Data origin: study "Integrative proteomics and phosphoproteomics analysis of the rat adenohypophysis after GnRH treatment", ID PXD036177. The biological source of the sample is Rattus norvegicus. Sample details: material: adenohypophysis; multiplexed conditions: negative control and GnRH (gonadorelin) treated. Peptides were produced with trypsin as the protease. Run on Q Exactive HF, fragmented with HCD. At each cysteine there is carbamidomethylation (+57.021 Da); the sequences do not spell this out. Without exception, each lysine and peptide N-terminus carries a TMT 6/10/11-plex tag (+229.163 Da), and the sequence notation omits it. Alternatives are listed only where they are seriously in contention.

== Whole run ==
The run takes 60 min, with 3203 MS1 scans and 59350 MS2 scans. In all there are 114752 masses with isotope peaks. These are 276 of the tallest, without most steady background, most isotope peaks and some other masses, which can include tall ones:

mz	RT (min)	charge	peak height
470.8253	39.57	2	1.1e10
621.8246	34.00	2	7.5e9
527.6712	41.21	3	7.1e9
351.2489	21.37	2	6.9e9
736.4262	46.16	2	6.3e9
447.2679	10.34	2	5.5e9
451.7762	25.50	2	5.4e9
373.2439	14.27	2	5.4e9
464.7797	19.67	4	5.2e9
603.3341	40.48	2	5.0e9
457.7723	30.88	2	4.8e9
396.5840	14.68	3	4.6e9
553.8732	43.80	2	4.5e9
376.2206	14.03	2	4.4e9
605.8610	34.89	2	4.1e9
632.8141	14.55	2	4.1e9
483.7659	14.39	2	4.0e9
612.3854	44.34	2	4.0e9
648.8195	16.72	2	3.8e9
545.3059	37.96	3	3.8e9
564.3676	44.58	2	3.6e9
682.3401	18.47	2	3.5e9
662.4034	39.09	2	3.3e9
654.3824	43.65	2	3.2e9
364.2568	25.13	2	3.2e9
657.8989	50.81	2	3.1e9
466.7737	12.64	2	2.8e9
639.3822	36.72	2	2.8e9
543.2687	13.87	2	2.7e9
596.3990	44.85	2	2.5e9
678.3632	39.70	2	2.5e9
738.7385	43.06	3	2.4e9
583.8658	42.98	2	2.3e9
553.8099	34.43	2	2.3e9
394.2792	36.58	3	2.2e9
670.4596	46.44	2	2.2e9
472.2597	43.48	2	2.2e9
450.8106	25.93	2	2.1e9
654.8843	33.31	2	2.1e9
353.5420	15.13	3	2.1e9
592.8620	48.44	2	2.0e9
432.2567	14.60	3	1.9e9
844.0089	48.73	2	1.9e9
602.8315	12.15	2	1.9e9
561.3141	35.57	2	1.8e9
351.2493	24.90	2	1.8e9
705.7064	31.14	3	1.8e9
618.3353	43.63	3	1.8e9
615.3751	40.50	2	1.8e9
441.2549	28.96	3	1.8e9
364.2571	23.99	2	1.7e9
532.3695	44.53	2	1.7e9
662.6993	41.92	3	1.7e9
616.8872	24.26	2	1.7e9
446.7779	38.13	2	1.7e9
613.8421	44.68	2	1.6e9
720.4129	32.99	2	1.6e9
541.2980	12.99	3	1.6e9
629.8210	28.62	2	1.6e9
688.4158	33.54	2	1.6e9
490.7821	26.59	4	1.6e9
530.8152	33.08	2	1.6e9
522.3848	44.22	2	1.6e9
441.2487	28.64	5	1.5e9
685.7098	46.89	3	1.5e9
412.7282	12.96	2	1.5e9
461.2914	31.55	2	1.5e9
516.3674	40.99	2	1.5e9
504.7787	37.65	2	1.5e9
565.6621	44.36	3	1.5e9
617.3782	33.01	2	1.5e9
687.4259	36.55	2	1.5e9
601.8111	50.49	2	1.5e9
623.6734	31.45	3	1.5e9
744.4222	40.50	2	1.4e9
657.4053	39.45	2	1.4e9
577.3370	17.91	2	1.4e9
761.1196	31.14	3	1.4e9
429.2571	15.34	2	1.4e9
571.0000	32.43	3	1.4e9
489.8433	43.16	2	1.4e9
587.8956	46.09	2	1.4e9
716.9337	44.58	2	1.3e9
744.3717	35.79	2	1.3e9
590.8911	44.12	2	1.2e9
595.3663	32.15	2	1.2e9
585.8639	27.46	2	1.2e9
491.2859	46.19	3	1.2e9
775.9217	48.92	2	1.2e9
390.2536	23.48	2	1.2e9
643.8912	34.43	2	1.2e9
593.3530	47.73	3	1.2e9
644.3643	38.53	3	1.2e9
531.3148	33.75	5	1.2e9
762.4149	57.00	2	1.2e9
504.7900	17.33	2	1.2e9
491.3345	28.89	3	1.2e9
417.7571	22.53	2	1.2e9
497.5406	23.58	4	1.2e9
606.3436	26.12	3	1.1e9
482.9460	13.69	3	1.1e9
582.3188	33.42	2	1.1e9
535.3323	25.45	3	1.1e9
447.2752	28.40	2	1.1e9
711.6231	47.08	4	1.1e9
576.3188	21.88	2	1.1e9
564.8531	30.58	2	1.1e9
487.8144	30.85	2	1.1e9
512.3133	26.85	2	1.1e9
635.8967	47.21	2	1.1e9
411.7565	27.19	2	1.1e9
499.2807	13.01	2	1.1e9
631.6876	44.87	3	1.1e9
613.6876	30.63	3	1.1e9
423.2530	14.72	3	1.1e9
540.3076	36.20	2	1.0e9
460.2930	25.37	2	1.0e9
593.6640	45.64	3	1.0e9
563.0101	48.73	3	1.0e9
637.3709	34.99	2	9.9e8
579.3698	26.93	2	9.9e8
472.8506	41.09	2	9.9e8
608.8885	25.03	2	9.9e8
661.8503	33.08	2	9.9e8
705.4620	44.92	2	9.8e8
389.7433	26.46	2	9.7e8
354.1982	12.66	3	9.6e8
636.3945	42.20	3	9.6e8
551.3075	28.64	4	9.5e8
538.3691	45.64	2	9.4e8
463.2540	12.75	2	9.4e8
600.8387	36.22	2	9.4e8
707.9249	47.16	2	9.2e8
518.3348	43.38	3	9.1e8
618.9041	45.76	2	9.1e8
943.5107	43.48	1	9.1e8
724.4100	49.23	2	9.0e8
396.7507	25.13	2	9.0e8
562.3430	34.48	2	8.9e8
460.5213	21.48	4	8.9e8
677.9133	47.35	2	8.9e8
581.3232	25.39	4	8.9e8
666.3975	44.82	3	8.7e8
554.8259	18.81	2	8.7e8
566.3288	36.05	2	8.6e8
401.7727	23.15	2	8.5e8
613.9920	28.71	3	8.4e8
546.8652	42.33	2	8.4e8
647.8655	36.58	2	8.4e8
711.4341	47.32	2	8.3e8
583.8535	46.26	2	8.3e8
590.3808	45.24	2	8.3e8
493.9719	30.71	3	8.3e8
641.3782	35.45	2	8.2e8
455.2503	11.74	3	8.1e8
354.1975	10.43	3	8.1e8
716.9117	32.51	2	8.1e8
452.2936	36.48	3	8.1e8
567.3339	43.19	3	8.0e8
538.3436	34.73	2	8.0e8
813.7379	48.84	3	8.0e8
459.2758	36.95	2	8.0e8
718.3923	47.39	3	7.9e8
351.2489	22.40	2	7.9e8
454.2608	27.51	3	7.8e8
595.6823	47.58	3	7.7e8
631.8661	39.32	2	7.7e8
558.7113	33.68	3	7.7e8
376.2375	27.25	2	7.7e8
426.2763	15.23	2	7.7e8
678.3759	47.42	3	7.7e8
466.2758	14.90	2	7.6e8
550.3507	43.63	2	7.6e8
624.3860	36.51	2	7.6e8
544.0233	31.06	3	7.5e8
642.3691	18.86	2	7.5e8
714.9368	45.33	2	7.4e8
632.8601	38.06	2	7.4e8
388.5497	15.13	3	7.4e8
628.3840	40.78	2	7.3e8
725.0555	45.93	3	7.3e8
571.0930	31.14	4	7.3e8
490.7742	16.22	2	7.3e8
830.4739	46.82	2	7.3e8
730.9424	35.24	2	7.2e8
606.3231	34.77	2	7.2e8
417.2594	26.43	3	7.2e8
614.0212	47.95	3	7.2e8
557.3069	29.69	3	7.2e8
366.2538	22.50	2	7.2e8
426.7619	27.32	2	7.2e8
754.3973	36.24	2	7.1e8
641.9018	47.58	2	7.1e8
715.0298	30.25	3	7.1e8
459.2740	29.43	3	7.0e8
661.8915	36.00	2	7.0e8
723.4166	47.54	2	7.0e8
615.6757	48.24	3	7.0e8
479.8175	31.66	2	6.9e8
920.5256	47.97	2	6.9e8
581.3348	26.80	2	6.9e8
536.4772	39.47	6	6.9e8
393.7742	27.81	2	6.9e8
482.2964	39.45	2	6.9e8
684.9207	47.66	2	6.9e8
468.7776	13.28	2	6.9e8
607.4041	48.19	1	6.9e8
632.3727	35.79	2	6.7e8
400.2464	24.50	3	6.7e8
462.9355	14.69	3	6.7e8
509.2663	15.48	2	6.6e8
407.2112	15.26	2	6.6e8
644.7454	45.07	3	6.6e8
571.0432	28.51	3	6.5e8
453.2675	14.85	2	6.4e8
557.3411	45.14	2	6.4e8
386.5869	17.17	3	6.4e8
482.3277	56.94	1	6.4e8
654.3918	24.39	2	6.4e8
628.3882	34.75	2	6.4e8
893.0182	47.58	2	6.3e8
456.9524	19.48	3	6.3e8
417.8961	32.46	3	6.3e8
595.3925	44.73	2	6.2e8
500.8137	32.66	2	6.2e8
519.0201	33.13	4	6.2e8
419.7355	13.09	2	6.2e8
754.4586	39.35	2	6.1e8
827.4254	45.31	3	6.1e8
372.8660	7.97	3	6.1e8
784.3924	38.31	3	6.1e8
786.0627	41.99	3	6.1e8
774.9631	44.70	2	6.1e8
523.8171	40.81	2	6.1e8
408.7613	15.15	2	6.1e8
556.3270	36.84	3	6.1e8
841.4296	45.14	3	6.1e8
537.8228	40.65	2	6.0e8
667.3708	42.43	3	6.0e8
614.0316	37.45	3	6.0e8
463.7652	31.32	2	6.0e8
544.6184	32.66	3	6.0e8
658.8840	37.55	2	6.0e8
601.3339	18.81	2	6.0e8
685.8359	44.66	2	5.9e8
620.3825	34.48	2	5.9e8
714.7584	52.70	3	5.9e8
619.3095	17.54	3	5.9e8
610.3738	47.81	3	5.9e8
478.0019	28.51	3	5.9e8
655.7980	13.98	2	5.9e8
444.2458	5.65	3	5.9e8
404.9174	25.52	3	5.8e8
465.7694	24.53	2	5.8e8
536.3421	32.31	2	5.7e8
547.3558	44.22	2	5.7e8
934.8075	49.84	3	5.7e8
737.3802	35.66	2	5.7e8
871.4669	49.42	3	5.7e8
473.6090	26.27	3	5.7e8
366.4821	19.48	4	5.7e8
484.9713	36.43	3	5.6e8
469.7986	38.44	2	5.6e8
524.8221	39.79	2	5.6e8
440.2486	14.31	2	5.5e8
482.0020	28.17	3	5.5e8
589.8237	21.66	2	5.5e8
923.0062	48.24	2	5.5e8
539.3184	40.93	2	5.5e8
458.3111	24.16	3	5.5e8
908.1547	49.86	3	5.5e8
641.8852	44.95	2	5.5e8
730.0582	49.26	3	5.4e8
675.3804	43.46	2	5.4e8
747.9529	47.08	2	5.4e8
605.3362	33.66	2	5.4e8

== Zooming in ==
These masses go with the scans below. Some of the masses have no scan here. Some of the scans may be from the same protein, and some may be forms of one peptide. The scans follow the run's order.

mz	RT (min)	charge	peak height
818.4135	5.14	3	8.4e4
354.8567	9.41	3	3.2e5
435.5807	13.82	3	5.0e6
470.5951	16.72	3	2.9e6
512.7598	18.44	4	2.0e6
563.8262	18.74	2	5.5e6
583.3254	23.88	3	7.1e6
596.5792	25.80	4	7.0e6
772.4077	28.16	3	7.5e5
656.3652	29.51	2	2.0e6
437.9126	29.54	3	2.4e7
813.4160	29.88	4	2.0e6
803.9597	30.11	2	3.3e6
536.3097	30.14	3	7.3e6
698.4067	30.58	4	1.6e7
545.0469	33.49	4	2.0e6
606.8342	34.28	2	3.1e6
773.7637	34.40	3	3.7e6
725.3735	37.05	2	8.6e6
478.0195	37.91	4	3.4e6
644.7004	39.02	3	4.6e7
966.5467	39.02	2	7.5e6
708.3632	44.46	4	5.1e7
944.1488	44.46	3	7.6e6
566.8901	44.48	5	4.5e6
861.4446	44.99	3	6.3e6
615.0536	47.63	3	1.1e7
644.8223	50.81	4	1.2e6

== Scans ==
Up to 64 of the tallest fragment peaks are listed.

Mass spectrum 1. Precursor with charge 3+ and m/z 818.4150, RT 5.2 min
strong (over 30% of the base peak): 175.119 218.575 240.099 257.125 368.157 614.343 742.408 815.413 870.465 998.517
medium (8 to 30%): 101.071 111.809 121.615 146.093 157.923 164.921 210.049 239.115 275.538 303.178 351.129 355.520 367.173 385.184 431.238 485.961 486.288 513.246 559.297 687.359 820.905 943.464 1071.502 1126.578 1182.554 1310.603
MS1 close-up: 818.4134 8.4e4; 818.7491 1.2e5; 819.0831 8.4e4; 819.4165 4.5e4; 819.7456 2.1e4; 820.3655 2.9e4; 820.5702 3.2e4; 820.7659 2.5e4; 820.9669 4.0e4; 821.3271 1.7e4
Match: QQQQQQQQQQQQQQQQR 99%
Labelled peaks:
y1 175.119
y2 303.178
y3 431.238
y4 559.297
y5 687.359
y6 815.413
y7 943.464
b2 486.288
b3 614.343
b4 742.408
b5 870.465
b6 998.517
b7 1126.578
y9-NH3 1182.554
int QQ 257.125
int QQQ 385.184
int QQQQ 513.246
immonium Q 101.071

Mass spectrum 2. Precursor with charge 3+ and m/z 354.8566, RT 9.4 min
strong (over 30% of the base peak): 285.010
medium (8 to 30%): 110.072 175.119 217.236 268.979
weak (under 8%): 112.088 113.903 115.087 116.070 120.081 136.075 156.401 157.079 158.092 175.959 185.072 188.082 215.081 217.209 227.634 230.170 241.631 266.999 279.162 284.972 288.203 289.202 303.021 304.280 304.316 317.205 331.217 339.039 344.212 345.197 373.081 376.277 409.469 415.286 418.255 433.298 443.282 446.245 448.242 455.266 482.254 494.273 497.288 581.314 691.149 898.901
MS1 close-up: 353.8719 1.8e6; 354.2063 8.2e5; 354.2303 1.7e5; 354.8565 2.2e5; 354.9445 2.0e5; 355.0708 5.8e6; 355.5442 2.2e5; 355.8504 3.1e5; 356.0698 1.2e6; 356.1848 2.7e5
Match: DHSTAFR 35% / something else 65%
Labelled peaks:
y1 175.119
y4 494.273
b1 345.197
b2 482.254
b2^2 241.631
y1-NH3 158.092
a1 317.205
immonium H 110.072
immonium R-NH3 112.088
immonium F 120.081
intact tag 230.170

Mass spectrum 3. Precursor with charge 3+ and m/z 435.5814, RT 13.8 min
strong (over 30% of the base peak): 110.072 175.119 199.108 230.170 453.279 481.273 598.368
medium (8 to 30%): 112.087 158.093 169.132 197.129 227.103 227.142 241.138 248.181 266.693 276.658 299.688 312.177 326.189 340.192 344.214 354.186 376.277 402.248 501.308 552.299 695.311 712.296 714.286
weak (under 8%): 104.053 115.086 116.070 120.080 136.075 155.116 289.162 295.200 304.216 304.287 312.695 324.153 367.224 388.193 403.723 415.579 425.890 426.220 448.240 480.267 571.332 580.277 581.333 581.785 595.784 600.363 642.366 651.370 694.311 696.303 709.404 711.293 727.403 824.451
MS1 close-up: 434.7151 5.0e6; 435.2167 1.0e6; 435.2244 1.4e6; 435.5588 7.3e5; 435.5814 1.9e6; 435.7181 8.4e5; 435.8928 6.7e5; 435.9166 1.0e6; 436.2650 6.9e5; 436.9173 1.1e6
Match: GGHPEPVLNR 99%
Labelled peaks:
y1 175.119
y2 289.162
y3 402.248
y4 501.308
y5 598.368
y5^2 299.688
y6 727.403
y7 824.451
b2 344.214
b3 481.273
b3^2 241.138
b5^2 354.186
y1-NH3 158.093
y5-NH3 581.333
y6-H2O 709.404
y7-H2O^2 403.723
a3 453.279
int PV-CO 169.132
int PV 197.129
int PE-CO 199.108
int PE 227.103
int PEP 324.153
immonium H 110.072
immonium R-NH3 112.087
intact tag 230.170

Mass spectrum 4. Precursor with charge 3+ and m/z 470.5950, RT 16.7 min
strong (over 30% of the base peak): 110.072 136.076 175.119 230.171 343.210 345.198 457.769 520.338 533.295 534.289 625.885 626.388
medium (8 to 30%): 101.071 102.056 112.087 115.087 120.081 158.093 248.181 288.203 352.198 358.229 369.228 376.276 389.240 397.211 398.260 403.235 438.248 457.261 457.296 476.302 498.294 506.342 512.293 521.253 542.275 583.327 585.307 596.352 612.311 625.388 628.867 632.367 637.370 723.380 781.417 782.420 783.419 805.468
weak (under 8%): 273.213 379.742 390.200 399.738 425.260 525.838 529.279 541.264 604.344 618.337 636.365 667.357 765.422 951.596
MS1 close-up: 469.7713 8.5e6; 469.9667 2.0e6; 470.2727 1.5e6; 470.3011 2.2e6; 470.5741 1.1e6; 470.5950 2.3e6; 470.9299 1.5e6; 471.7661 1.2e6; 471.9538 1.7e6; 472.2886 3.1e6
Match: DPSLRPGDPAR 90%
Labelled peaks:
y1 175.119
y3 343.210
y6 612.311
y10^2 533.295
b1 345.198
b3 529.279
b5^2 399.738
b8^2 534.289
b10^2 618.337
y1-NH3 158.093
immonium R-NH3 112.087
intact tag 230.171

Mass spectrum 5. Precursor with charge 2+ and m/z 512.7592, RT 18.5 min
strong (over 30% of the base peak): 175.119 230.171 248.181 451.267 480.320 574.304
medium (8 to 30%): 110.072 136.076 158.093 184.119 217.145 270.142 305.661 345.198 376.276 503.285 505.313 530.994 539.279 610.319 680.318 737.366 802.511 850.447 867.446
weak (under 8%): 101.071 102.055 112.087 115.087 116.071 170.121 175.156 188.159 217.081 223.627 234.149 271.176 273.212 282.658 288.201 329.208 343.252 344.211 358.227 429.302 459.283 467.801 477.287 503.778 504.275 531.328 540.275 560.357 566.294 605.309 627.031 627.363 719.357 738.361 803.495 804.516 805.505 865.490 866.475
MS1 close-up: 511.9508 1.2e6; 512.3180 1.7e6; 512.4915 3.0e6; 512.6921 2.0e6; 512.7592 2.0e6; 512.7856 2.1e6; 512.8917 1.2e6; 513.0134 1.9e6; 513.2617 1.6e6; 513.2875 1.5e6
Match: unidentified

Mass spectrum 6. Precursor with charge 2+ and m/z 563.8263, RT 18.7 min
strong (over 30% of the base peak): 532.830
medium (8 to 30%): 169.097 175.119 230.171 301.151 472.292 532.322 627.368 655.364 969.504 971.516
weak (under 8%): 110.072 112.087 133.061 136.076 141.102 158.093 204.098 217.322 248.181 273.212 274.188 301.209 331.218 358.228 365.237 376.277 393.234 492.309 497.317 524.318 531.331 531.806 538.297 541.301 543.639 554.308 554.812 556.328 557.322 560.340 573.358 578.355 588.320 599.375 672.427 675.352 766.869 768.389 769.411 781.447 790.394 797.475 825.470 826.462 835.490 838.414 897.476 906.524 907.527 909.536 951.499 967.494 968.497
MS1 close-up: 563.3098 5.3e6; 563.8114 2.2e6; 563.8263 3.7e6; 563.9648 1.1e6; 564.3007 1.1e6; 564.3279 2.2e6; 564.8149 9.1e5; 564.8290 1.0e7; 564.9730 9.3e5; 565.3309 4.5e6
Match: AGPAEPLSR 90%
Labelled peaks:
y1 175.119
y4 472.292
y7 769.411
b1 301.209
b2 358.228
b5 655.364
y1-NH3 158.093
a1 273.212
a5 627.368
prec-H2O^2 554.812
immonium R-NH3 112.087
intact tag 230.171

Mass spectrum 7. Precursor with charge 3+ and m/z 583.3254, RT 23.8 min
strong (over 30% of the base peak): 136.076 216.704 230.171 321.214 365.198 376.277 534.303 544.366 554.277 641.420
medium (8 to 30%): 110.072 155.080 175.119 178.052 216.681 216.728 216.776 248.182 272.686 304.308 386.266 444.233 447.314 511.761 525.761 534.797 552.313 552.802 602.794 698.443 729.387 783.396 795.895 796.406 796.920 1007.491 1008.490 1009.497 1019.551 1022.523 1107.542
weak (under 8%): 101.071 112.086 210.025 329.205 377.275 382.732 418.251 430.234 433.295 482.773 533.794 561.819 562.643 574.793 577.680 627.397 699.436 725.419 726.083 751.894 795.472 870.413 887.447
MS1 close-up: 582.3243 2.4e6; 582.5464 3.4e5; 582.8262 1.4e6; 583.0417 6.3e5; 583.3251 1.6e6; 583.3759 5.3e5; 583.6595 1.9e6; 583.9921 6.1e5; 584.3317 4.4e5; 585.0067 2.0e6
Match: RPMDGTYGPPAK 99%
Labelled peaks:
y1 376.277
y2 447.314
y3 544.366
y3^2 272.686
y4 641.420
y4^2 321.214
y5 698.443
b1 386.266
b4 729.387
b4^2 365.198
b6 887.447
b6^2 444.233
b7^2 525.761
b8 1107.542
b8^2 554.277
b9^2 602.794
int GP 155.080
immonium R-NH3 112.086
immonium Y 136.076
intact tag 230.171

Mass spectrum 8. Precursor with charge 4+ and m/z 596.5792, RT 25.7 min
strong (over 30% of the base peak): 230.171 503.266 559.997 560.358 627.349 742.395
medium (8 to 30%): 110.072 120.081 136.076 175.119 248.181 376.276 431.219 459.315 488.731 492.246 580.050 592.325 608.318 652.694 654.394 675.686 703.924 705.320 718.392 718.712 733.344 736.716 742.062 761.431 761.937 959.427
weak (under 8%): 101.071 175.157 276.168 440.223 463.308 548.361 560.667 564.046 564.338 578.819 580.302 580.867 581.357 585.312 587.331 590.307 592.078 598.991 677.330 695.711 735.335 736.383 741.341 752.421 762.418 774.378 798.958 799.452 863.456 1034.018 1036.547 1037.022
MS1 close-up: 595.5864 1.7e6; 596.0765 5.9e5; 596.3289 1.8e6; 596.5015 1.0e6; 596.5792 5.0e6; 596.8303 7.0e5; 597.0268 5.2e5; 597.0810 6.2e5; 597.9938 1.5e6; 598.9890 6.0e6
Match: SADSDRDVFNEKPSK selected as M+1 99%
Labelled peaks:
y1 376.276
y2 463.308
y3 560.358
y4^2 459.315
y7^2 654.394
y8^2 703.924
y9^2 761.431
y10^3 559.997
y12^3 627.349
b3 503.266
b4 590.307
b5 705.320
b6^2 431.219
b7^2 488.731
b11^2 733.344
b12^3 608.318
b7-NH3 959.427
a5 677.330
prec-NH3^4 592.078
immonium F 120.081
intact tag 230.171
prec-NH3^4 isotope 592.325
y9^2 isotope 761.937

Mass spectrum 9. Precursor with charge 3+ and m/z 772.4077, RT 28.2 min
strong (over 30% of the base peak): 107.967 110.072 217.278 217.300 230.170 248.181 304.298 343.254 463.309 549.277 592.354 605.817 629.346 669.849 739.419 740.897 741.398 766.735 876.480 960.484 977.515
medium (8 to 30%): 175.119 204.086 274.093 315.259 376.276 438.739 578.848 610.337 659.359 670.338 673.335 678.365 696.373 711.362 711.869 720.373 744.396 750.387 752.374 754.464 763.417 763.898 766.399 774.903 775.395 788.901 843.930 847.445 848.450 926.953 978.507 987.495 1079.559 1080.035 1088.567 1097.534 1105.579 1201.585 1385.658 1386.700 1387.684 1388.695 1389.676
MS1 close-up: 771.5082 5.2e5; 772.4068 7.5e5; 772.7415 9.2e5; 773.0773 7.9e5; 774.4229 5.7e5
Match: IGGGDTTEHIQTHFESK 99%
Labelled peaks:
y1 376.276
y2 463.309
y3 592.354
y4 739.419
y5 876.480
y5^2 438.739
y6 977.515
y7 1105.579
y9^2 678.365
y12^2 843.930
b1 343.254
b5 629.346
b8 960.484
b9 1097.534
b9^2 549.277
b10^2 605.817
b11^2 669.849
b12^2 720.373
b13^2 788.901
b15^2 926.953
y7-NH3 1088.567
b12-H2O^2 711.362
b12-NH3^2 711.869
a1 315.259
prec-H2O^3 766.399
prec-NH3^3 766.735
immonium H 110.072
intact tag 230.170

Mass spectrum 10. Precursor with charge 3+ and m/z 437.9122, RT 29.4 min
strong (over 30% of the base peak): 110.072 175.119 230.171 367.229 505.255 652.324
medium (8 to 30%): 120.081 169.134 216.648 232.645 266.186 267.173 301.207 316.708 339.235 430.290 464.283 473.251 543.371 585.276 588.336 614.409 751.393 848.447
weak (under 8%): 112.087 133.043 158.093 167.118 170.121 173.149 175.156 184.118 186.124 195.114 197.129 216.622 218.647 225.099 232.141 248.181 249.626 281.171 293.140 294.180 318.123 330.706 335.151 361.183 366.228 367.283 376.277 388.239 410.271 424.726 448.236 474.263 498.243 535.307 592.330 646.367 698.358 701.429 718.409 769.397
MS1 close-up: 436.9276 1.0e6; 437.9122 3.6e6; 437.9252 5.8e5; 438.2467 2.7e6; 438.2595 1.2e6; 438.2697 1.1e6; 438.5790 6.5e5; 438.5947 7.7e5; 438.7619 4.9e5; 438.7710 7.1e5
Match: HPPVFGLCR 99%
Labelled peaks:
y1 175.119
y2 335.151
y3 448.236
y4 505.255
y5 652.324
y6 751.393
y7 848.447
y7^2 424.726
y8^2 473.251
b1 367.229
b1^2 184.118
b2 464.283
b2^2 232.645
b3^2 281.171
b4^2 330.706
y1-NH3 158.093
y2-NH3 318.123
a1 339.235
int PP-CO 167.118
int PV-CO 169.134
int PP 195.114
int PV 197.129
int PPV 294.180
immonium H 110.072
immonium R-NH3 112.087
immonium F 120.081
immonium C(cam) 133.043
intact tag 230.171
Apparently also in the isolation window: SILALSHEGR (3+), giving y2 232.141, y3 361.183, b2 430.290, y4 498.243, b3 543.371, y5 585.276, b4 614.409, y6 698.358, y7 769.397

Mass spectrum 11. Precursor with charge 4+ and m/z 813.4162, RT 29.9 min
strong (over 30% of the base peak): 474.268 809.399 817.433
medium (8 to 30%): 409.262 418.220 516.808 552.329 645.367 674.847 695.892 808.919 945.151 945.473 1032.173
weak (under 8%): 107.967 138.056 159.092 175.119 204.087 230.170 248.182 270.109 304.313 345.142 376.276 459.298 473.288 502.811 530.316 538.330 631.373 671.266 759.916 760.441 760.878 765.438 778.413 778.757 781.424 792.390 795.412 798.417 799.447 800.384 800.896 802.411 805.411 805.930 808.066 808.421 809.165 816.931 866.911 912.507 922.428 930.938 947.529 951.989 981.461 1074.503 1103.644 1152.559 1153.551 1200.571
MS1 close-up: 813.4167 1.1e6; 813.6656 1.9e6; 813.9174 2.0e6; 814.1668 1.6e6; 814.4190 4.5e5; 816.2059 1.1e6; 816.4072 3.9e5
Match: KTEQSAWTQDPGDTNAN(+0.98)GKDWGR 95%
Labelled peaks:
y1 175.119
y3 418.220
y6 947.529
y6^2 474.268
y10^2 674.847
y12^2 760.878
y13^2 809.399
y14^2 866.911
y15^2 930.938
y16^2 981.461
y17^2 1074.503
y19^2 1153.551
b3^2 409.262
b4^2 473.288
b5^2 516.808
b6 1103.644
b6^2 552.329
b7^2 645.367
b8^2 695.892
b9^2 759.916
b10^2 817.433
b13^2 951.989
b17^2 1152.559
b20^3 945.151
y13-H2O^2 800.384
y15-NH3^2 922.428
b10-H2O^2 808.421
prec-H2O^4 808.919
prec-NH3^4 809.165
int DPG 270.109
int EQS 345.142
int N(+0.98)GK 530.316
immonium W 159.092
intact tag 230.170

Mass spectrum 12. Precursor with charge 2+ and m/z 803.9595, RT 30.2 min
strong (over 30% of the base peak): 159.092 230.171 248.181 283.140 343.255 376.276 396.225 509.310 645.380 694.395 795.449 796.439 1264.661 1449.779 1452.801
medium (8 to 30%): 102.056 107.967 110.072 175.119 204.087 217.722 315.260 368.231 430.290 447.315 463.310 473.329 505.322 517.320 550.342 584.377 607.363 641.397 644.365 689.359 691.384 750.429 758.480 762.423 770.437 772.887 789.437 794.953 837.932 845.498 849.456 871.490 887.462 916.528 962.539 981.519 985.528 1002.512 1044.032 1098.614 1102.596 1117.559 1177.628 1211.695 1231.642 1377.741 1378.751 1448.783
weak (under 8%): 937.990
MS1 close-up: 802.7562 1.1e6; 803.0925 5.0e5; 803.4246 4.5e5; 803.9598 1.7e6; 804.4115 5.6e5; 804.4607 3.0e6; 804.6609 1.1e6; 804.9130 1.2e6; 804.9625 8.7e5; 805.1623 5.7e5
Match: LSSQLSAGEEK 99%
Labelled peaks:
y1 376.276
y2 505.322
y4 691.384
y5 762.423
y6 849.456
y7 962.539
y9 1177.628
y10 1264.661
b1 343.255
b2 430.290
b3 517.320
b4 645.380
b6 845.498
b7 916.528
b9 1102.596
b10 1231.642
a1 315.260
prec-H2O^2 794.953
prec-NH3^2 795.449
immonium E 102.056
intact tag 230.171

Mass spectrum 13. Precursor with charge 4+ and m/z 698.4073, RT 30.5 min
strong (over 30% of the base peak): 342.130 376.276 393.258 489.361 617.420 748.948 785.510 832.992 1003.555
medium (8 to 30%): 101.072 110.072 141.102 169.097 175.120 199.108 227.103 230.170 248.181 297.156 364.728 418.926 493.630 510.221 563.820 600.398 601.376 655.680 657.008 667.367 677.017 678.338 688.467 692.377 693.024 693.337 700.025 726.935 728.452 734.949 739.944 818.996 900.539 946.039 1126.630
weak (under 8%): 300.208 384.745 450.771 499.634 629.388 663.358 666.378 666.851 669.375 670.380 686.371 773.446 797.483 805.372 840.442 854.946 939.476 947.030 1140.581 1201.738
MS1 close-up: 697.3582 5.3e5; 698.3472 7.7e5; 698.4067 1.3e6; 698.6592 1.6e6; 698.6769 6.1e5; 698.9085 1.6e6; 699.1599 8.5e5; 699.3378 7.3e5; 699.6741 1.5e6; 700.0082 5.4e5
Match: KREEVTPPTPAPEDPAQLK 99%
Labelled peaks:
y1 376.276
y2 489.361
y3 617.420
y5 785.510
y5^2 393.258
y6 900.539
y6^2 450.771
y8 1126.630
y8^2 563.820
b6 1201.738
b6^2 601.376
b9^2 748.948
b9^3 499.634
b11^2 832.992
b13^2 946.039
b14^2 1003.555
b14^3 669.375
y3-NH3 600.398
y5-NH3^2 384.745
b9-H2O^2 739.944
int PA-CO 141.102
int PA 169.097
int TP 199.108
int PE 227.103
int PAQ 297.156
int PED 342.130
int PAPED 510.221
immonium Q 101.072
intact tag 230.170

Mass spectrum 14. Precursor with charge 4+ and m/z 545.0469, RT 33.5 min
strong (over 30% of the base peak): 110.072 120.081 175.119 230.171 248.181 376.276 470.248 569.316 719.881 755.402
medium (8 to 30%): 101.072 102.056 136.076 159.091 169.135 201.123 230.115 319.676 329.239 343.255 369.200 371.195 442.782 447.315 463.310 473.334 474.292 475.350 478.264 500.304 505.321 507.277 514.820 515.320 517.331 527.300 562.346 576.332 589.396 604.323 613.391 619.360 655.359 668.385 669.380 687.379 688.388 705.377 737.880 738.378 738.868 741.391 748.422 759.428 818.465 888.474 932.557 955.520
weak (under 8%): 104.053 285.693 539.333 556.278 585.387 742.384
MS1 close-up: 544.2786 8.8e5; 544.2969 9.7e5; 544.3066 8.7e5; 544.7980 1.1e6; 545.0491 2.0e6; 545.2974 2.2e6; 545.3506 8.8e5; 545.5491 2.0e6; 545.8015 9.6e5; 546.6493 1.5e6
Match: STTWLHPVTGEAVVTGHR 99%
Labelled peaks:
y1 175.119
y3 369.200
y4 470.248
y5 569.316
y6 668.385
b4 705.377
b5 818.465
b6 955.520
b6^2 478.264
b10^2 655.359
b11^2 719.881
b12^2 755.402
immonium E 102.056
immonium H 110.072
immonium W 159.091
intact tag 230.171

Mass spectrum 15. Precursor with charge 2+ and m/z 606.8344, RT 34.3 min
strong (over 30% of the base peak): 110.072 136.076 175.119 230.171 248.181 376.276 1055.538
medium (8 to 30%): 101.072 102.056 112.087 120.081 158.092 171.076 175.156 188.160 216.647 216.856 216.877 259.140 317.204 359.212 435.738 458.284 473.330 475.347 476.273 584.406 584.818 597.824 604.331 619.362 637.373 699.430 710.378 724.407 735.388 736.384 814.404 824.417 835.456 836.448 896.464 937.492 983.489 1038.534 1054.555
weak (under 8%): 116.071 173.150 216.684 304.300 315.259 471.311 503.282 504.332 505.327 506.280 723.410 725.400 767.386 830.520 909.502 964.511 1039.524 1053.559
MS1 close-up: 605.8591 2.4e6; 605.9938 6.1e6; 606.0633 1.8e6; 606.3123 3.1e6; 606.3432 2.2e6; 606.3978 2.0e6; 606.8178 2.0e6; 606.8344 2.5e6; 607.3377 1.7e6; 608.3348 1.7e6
Match: SWTYGITR 99%
Labelled peaks:
y1 175.119
y6 710.378
y7 896.464
b1 317.204
b2 503.282
b3 604.331
b4 767.386
b5 824.417
b6 937.492
b7 1038.534
y1-NH3 158.092
y2-NH3 259.140
a6 909.502
prec-H2O^2 597.824
immonium R-NH3 112.087
immonium Y 136.076
intact tag 230.171

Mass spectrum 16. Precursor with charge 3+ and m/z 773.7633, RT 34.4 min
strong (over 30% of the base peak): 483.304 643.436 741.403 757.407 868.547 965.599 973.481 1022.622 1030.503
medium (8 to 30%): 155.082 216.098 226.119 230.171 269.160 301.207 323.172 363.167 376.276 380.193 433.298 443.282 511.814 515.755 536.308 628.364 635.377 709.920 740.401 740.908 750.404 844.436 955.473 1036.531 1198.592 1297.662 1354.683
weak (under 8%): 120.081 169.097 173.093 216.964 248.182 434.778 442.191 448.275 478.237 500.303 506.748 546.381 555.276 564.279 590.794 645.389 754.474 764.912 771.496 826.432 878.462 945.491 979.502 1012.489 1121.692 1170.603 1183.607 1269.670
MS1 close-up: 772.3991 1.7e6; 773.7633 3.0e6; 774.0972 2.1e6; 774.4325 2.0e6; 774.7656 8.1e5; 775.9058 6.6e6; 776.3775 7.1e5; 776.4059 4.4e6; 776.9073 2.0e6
Match: AAAGQESEGPAVGPPQPLGK 99%
Labelled peaks:
y1 376.276
y2 433.298
y3 546.381
y4 643.436
y5 771.496
y6 868.547
y6^2 434.778
y7 965.599
y7^2 483.304
y8 1022.622
y8^2 511.814
y9 1121.692
y11^2 645.389
b1 301.207
b3 443.282
b4 500.303
b5 628.364
b6 757.407
b7 844.436
b8 973.481
b9 1030.503
b11 1198.592
b12 1297.662
b13 1354.683
y5-NH3 754.474
b7-H2O 826.432
b8-H2O 955.473
b9-H2O 1012.489
a8 945.491
a11 1170.603
a12 1269.670
int GP 155.082
int PA 169.097
int PQ 226.119
int PPQ 323.172
int GPPQ 380.193
intact tag 230.171

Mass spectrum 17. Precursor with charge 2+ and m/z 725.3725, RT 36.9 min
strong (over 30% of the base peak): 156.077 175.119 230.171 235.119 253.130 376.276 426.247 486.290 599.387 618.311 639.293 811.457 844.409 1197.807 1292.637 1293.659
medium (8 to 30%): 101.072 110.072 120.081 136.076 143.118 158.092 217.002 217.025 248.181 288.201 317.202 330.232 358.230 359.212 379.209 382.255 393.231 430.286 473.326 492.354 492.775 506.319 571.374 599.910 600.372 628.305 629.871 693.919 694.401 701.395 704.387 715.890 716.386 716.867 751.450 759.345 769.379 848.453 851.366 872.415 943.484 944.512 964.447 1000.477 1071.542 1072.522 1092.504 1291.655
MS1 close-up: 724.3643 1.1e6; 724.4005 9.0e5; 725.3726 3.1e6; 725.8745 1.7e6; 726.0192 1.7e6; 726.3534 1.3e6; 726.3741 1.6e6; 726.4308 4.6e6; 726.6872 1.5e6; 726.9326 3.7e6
Match: QQLPDMEFGR 99%
Labelled peaks:
y1 175.119
y3 379.209
y5 639.293
y7 851.366
y8 964.447
y9 1092.504
b1 358.230
b2 486.290
b5 811.457
b7 1071.542
y1-NH3 158.092
a1 330.232
a3 571.374
prec-NH3^2 716.867
immonium Q 101.072
immonium F 120.081
intact tag 230.171

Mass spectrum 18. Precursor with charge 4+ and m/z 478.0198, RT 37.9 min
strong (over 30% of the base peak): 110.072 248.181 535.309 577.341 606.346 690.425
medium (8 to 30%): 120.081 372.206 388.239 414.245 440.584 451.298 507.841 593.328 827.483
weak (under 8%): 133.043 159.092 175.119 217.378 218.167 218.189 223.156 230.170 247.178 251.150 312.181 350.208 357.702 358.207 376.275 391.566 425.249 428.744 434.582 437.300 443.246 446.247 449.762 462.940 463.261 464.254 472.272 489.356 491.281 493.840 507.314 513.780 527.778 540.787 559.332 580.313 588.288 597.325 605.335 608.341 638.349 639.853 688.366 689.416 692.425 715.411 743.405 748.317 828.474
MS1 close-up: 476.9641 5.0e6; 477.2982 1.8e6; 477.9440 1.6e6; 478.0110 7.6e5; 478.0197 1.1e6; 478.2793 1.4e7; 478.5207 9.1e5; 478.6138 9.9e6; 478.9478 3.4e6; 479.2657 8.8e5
Match: KVTNLFCFEHR 99%
Labelled peaks:
y1 175.119
y2 312.181
y4 588.288
y5 748.317
b4^2 451.298
b5^2 507.841
immonium H 110.072
immonium F 120.081
immonium C(cam) 133.043
intact tag 230.170

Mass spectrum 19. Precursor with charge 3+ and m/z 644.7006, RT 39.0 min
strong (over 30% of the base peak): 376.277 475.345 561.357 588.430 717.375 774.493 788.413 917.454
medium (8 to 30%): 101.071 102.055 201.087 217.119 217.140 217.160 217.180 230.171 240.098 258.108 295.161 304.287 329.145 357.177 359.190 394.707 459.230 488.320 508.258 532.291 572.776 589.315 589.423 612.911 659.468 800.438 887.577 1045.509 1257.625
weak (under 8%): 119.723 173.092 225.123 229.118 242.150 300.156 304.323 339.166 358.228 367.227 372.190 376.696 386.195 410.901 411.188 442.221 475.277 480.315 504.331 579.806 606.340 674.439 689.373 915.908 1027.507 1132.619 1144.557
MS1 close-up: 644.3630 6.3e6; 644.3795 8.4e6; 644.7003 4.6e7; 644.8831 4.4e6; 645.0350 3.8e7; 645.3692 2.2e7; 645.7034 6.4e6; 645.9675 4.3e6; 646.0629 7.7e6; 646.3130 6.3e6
Match: ASSGGQAEQLDALVK 99%
Labelled peaks:
y1 376.277
y2 475.345
y3 588.430
y4 659.468
y5 774.493
y6 887.577
b3 475.277
b4 532.291
b5 589.315
b6 717.375
b7 788.413
b8 917.454
b9 1045.509
b9-H2O 1027.507
int AE-CO 173.092
int AE 201.087
int LD 229.118
int EQ-H2O 240.098
int QL 242.150
int EQ 258.108
int LDA 300.156
int QAE 329.145
int QLD 357.177
immonium Q 101.071
immonium E 102.055
intact tag 230.171

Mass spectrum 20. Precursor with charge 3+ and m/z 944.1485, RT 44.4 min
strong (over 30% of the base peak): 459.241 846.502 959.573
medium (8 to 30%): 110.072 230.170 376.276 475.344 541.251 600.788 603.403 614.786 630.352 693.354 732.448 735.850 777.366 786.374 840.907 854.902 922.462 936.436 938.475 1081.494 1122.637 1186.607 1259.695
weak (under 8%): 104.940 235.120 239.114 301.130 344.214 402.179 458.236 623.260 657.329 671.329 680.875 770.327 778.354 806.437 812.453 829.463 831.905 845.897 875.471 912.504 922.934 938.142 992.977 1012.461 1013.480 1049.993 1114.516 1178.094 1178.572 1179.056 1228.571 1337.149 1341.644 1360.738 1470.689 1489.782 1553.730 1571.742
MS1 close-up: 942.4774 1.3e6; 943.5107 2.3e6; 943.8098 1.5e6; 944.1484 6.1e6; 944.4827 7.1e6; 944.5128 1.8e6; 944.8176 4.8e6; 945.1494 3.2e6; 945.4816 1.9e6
Match: NDPHLCDFIETHYLNEQVK 99%
Labelled peaks:
y1 376.276
y2 475.344
y3 603.403
y4 732.448
y6 959.573
y7 1122.637
y8 1259.695
y8^2 630.352
y9 1360.738
y9^2 680.875
y10 1489.782
y12^2 875.471
y17^2 1186.607
b1 344.214
b2 459.241
b4 693.354
b5 806.437
b7 1081.494
b7^2 541.251
b8 1228.571
b8^2 614.786
b9 1341.644
b9^2 671.329
b10 1470.689
b10^2 735.850
b11 1571.742
b11^2 786.374
b12^2 854.902
b13^2 936.436
b14^2 992.977
b15^2 1049.993
b16^2 1114.516
y5-NH3 829.463
y17-NH3^2 1178.094
b11-H2O 1553.730
b11-H2O^2 777.366
b12-H2O^2 845.897
prec-H2O^3 938.142
prec-NH3^3 938.475
int PH 235.120
int TH 239.114
int HY 301.130
int THY 402.179
int PHLCD 623.260
int PHLCDF 770.327
immonium H 110.072
intact tag 230.170

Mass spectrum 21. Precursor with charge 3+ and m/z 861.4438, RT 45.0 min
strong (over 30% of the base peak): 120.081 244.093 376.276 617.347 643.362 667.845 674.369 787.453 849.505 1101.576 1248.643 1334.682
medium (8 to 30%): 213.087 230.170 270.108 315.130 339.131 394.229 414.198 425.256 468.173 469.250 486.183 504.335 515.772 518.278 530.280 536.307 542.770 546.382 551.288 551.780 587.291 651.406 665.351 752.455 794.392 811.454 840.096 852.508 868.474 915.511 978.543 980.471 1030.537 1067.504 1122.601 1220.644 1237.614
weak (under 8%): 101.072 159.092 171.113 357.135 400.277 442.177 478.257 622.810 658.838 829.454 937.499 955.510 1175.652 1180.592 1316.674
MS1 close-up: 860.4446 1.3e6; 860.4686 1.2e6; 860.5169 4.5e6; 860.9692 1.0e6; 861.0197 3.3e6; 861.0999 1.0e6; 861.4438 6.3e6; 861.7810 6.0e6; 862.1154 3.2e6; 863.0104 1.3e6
Match: SNSVGIQDAFPDGSEPTFQK 99%
Labelled peaks:
y1 376.276
y2 504.335
y3 651.406
y4 752.455
y5 849.505
y5^2 425.256
y6 978.543
y8 1122.601
y10 1334.682
y10^2 667.845
b3 518.278
b4 617.347
b5 674.369
b6 787.453
b7 915.511
b8 1030.537
b9 1101.576
b10 1248.643
y10-H2O 1316.674
y10-H2O^2 658.838
a10 1220.644
int GI 171.113
int PD 213.087
int QD 244.093
int PDG 270.108
int QDA 315.130
int GIQD 414.198
int PDGSE 486.183
immonium Q 101.072
immonium F 120.081
intact tag 230.170

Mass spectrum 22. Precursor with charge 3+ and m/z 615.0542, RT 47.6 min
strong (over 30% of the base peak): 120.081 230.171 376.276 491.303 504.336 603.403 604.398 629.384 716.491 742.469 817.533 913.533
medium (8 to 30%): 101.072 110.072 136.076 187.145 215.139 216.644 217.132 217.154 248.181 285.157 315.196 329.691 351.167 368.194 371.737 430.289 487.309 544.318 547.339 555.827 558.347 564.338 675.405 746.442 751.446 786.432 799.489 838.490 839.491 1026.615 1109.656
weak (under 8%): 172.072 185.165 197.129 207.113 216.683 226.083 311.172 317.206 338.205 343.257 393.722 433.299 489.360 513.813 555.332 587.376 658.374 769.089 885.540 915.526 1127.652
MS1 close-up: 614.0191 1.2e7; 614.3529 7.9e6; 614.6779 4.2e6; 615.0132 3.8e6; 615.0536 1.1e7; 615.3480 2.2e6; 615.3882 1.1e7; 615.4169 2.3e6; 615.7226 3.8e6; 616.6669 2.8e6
Match: LSQALGNITIVQK 99%
Labelled peaks:
y1 376.276
y2 504.336
y3 603.403
y4 716.491
y5 817.533
b1 343.257
b2 430.289
b3 558.347
b4 629.384
b5 742.469
b6 799.489
b7 913.533
b8 1026.615
y2-NH3 487.309
b9-H2O 1109.656
a7 885.540
int GN 172.072
int IT-CO 187.145
int IT-H2O 197.129
int IT 215.139
int LGN 285.157
immonium Q 101.072
intact tag 230.171

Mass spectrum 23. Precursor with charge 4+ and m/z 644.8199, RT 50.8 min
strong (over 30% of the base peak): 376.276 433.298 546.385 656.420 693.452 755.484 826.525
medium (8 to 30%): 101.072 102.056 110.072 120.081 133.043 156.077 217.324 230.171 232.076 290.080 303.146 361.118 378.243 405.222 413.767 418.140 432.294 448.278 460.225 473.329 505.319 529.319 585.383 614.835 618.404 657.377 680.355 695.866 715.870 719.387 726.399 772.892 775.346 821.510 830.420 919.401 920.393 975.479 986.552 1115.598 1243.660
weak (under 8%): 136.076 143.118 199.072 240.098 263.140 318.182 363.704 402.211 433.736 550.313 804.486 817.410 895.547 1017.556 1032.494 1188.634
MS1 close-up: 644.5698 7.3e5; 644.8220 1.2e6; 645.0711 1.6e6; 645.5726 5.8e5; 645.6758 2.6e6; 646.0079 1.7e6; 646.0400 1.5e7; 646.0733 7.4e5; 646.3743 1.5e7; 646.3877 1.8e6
Match: DDWESGLNAMECALHLEK 99%
Labelled peaks:
y1 376.276
y2 505.319
y3 618.404
y7^2 550.313
y8^2 614.835
y9^2 680.355
y10^2 715.870
y11^2 772.892
b2 460.225
b4 775.346
b6 919.401
b7 1032.494
immonium E 102.056
immonium H 110.072
immonium C(cam) 133.043
intact tag 230.171

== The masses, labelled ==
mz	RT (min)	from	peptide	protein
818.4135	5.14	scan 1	QQQQQQQQQQQQQQQQR	Arid1a (or a close relative)
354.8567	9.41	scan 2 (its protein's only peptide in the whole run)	DHSTAFR (only a guess)	Pigb, if the peptide is right (rests on one peptide)
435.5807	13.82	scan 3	GGHPEPVLNR	Mtcl1
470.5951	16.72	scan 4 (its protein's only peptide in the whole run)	DPSLRPGDPAR	Jade2 (rests on one peptide)
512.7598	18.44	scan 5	unknown	-
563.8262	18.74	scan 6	AGPAEPLSR	Mtcl1
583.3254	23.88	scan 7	RPMDGTYGPPAK	Arid1a
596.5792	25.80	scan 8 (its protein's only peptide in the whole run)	SADSDRDVFNEKPSK selected as M+1	Ppwd1 (rests on one peptide)
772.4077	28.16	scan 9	IGGGDTTEHIQTHFESK	Arid1a
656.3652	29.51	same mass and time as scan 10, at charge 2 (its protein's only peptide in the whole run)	HPPVFGLCR	Hrg (rests on one peptide)
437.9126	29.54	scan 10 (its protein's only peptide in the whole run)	HPPVFGLCR	Hrg (rests on one peptide)
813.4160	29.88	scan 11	KTEQSAWTQDPGDTNAN(+0.98)GKDWGR	Mtdh
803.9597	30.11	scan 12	LSSQLSAGEEK	Mtdh
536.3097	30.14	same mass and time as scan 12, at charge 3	LSSQLSAGEEK	Mtdh
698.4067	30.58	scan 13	KREEVTPPTPAPEDPAQLK	Mtdh
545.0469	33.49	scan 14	STTWLHPVTGEAVVTGHR	Plekha5
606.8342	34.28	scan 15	SWTYGITR	Plekha5
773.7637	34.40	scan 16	AAAGQESEGPAVGPPQPLGK	Arid1a
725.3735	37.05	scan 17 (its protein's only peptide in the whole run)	QQLPDMEFGR	Ppwd1 (rests on one peptide)
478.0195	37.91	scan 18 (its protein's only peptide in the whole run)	KVTNLFCFEHR	Zfpl1 (rests on one peptide)
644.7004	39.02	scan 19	ASSGGQAEQLDALVK	Glrx5
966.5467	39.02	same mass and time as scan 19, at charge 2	ASSGGQAEQLDALVK	Glrx5
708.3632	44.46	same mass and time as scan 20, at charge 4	NDPHLCDFIETHYLNEQVK	Fth1
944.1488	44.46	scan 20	NDPHLCDFIETHYLNEQVK	Fth1
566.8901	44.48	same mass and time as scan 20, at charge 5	NDPHLCDFIETHYLNEQVK	Fth1
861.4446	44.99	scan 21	SNSVGIQDAFPDGSEPTFQK	Arid1a
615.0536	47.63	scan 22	LSQALGNITIVQK	Naxd
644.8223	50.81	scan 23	DDWESGLNAMECALHLEK	a variant or close relative of Fth1

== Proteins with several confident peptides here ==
- Scans 1, 7, 9, 16 and 21: 5 peptides of AT-rich interaction domain 1A (Arid1a, D4A3E3). These scans cover residues 50-69, 1179-1198, 1326-1342, 1379-1390 and 1852-1868 of its 2291 residues. 1 of the peptides could also come from a close relative.
- Scans 3 and 6: 2 peptides of Microtubule crosslinking factor 1 (Mtcl1, A0A8I6AVZ7). These scans cover residues 132-140 and 1579-1588 of its 1983 residues.
- Scans 8 and 17: 2 peptides of Peptidylprolyl isomerase domain and WD repeat-containing protein 1 (Ppwd1, A6I5F6). These scans cover residues 333-342 and 461-475 of its 646 residues.
- Scans 11, 12 and 13: 3 peptides of Protein LYRIC (Mtdh, Q9Z1W6). These scans cover residues 88-106, 292-302 and 315-337 of its 581 residues.
- Scans 14 and 15: 2 peptides of Pleckstrin homology domain containing A5 (Plekha5, E9PTG5). These scans cover residues 16-23 and 36-53 of its 1281 residues.
- Scans 20 and 23: 2 peptides of Ferritin heavy chain (Fth1, P19132) or of its close relatives.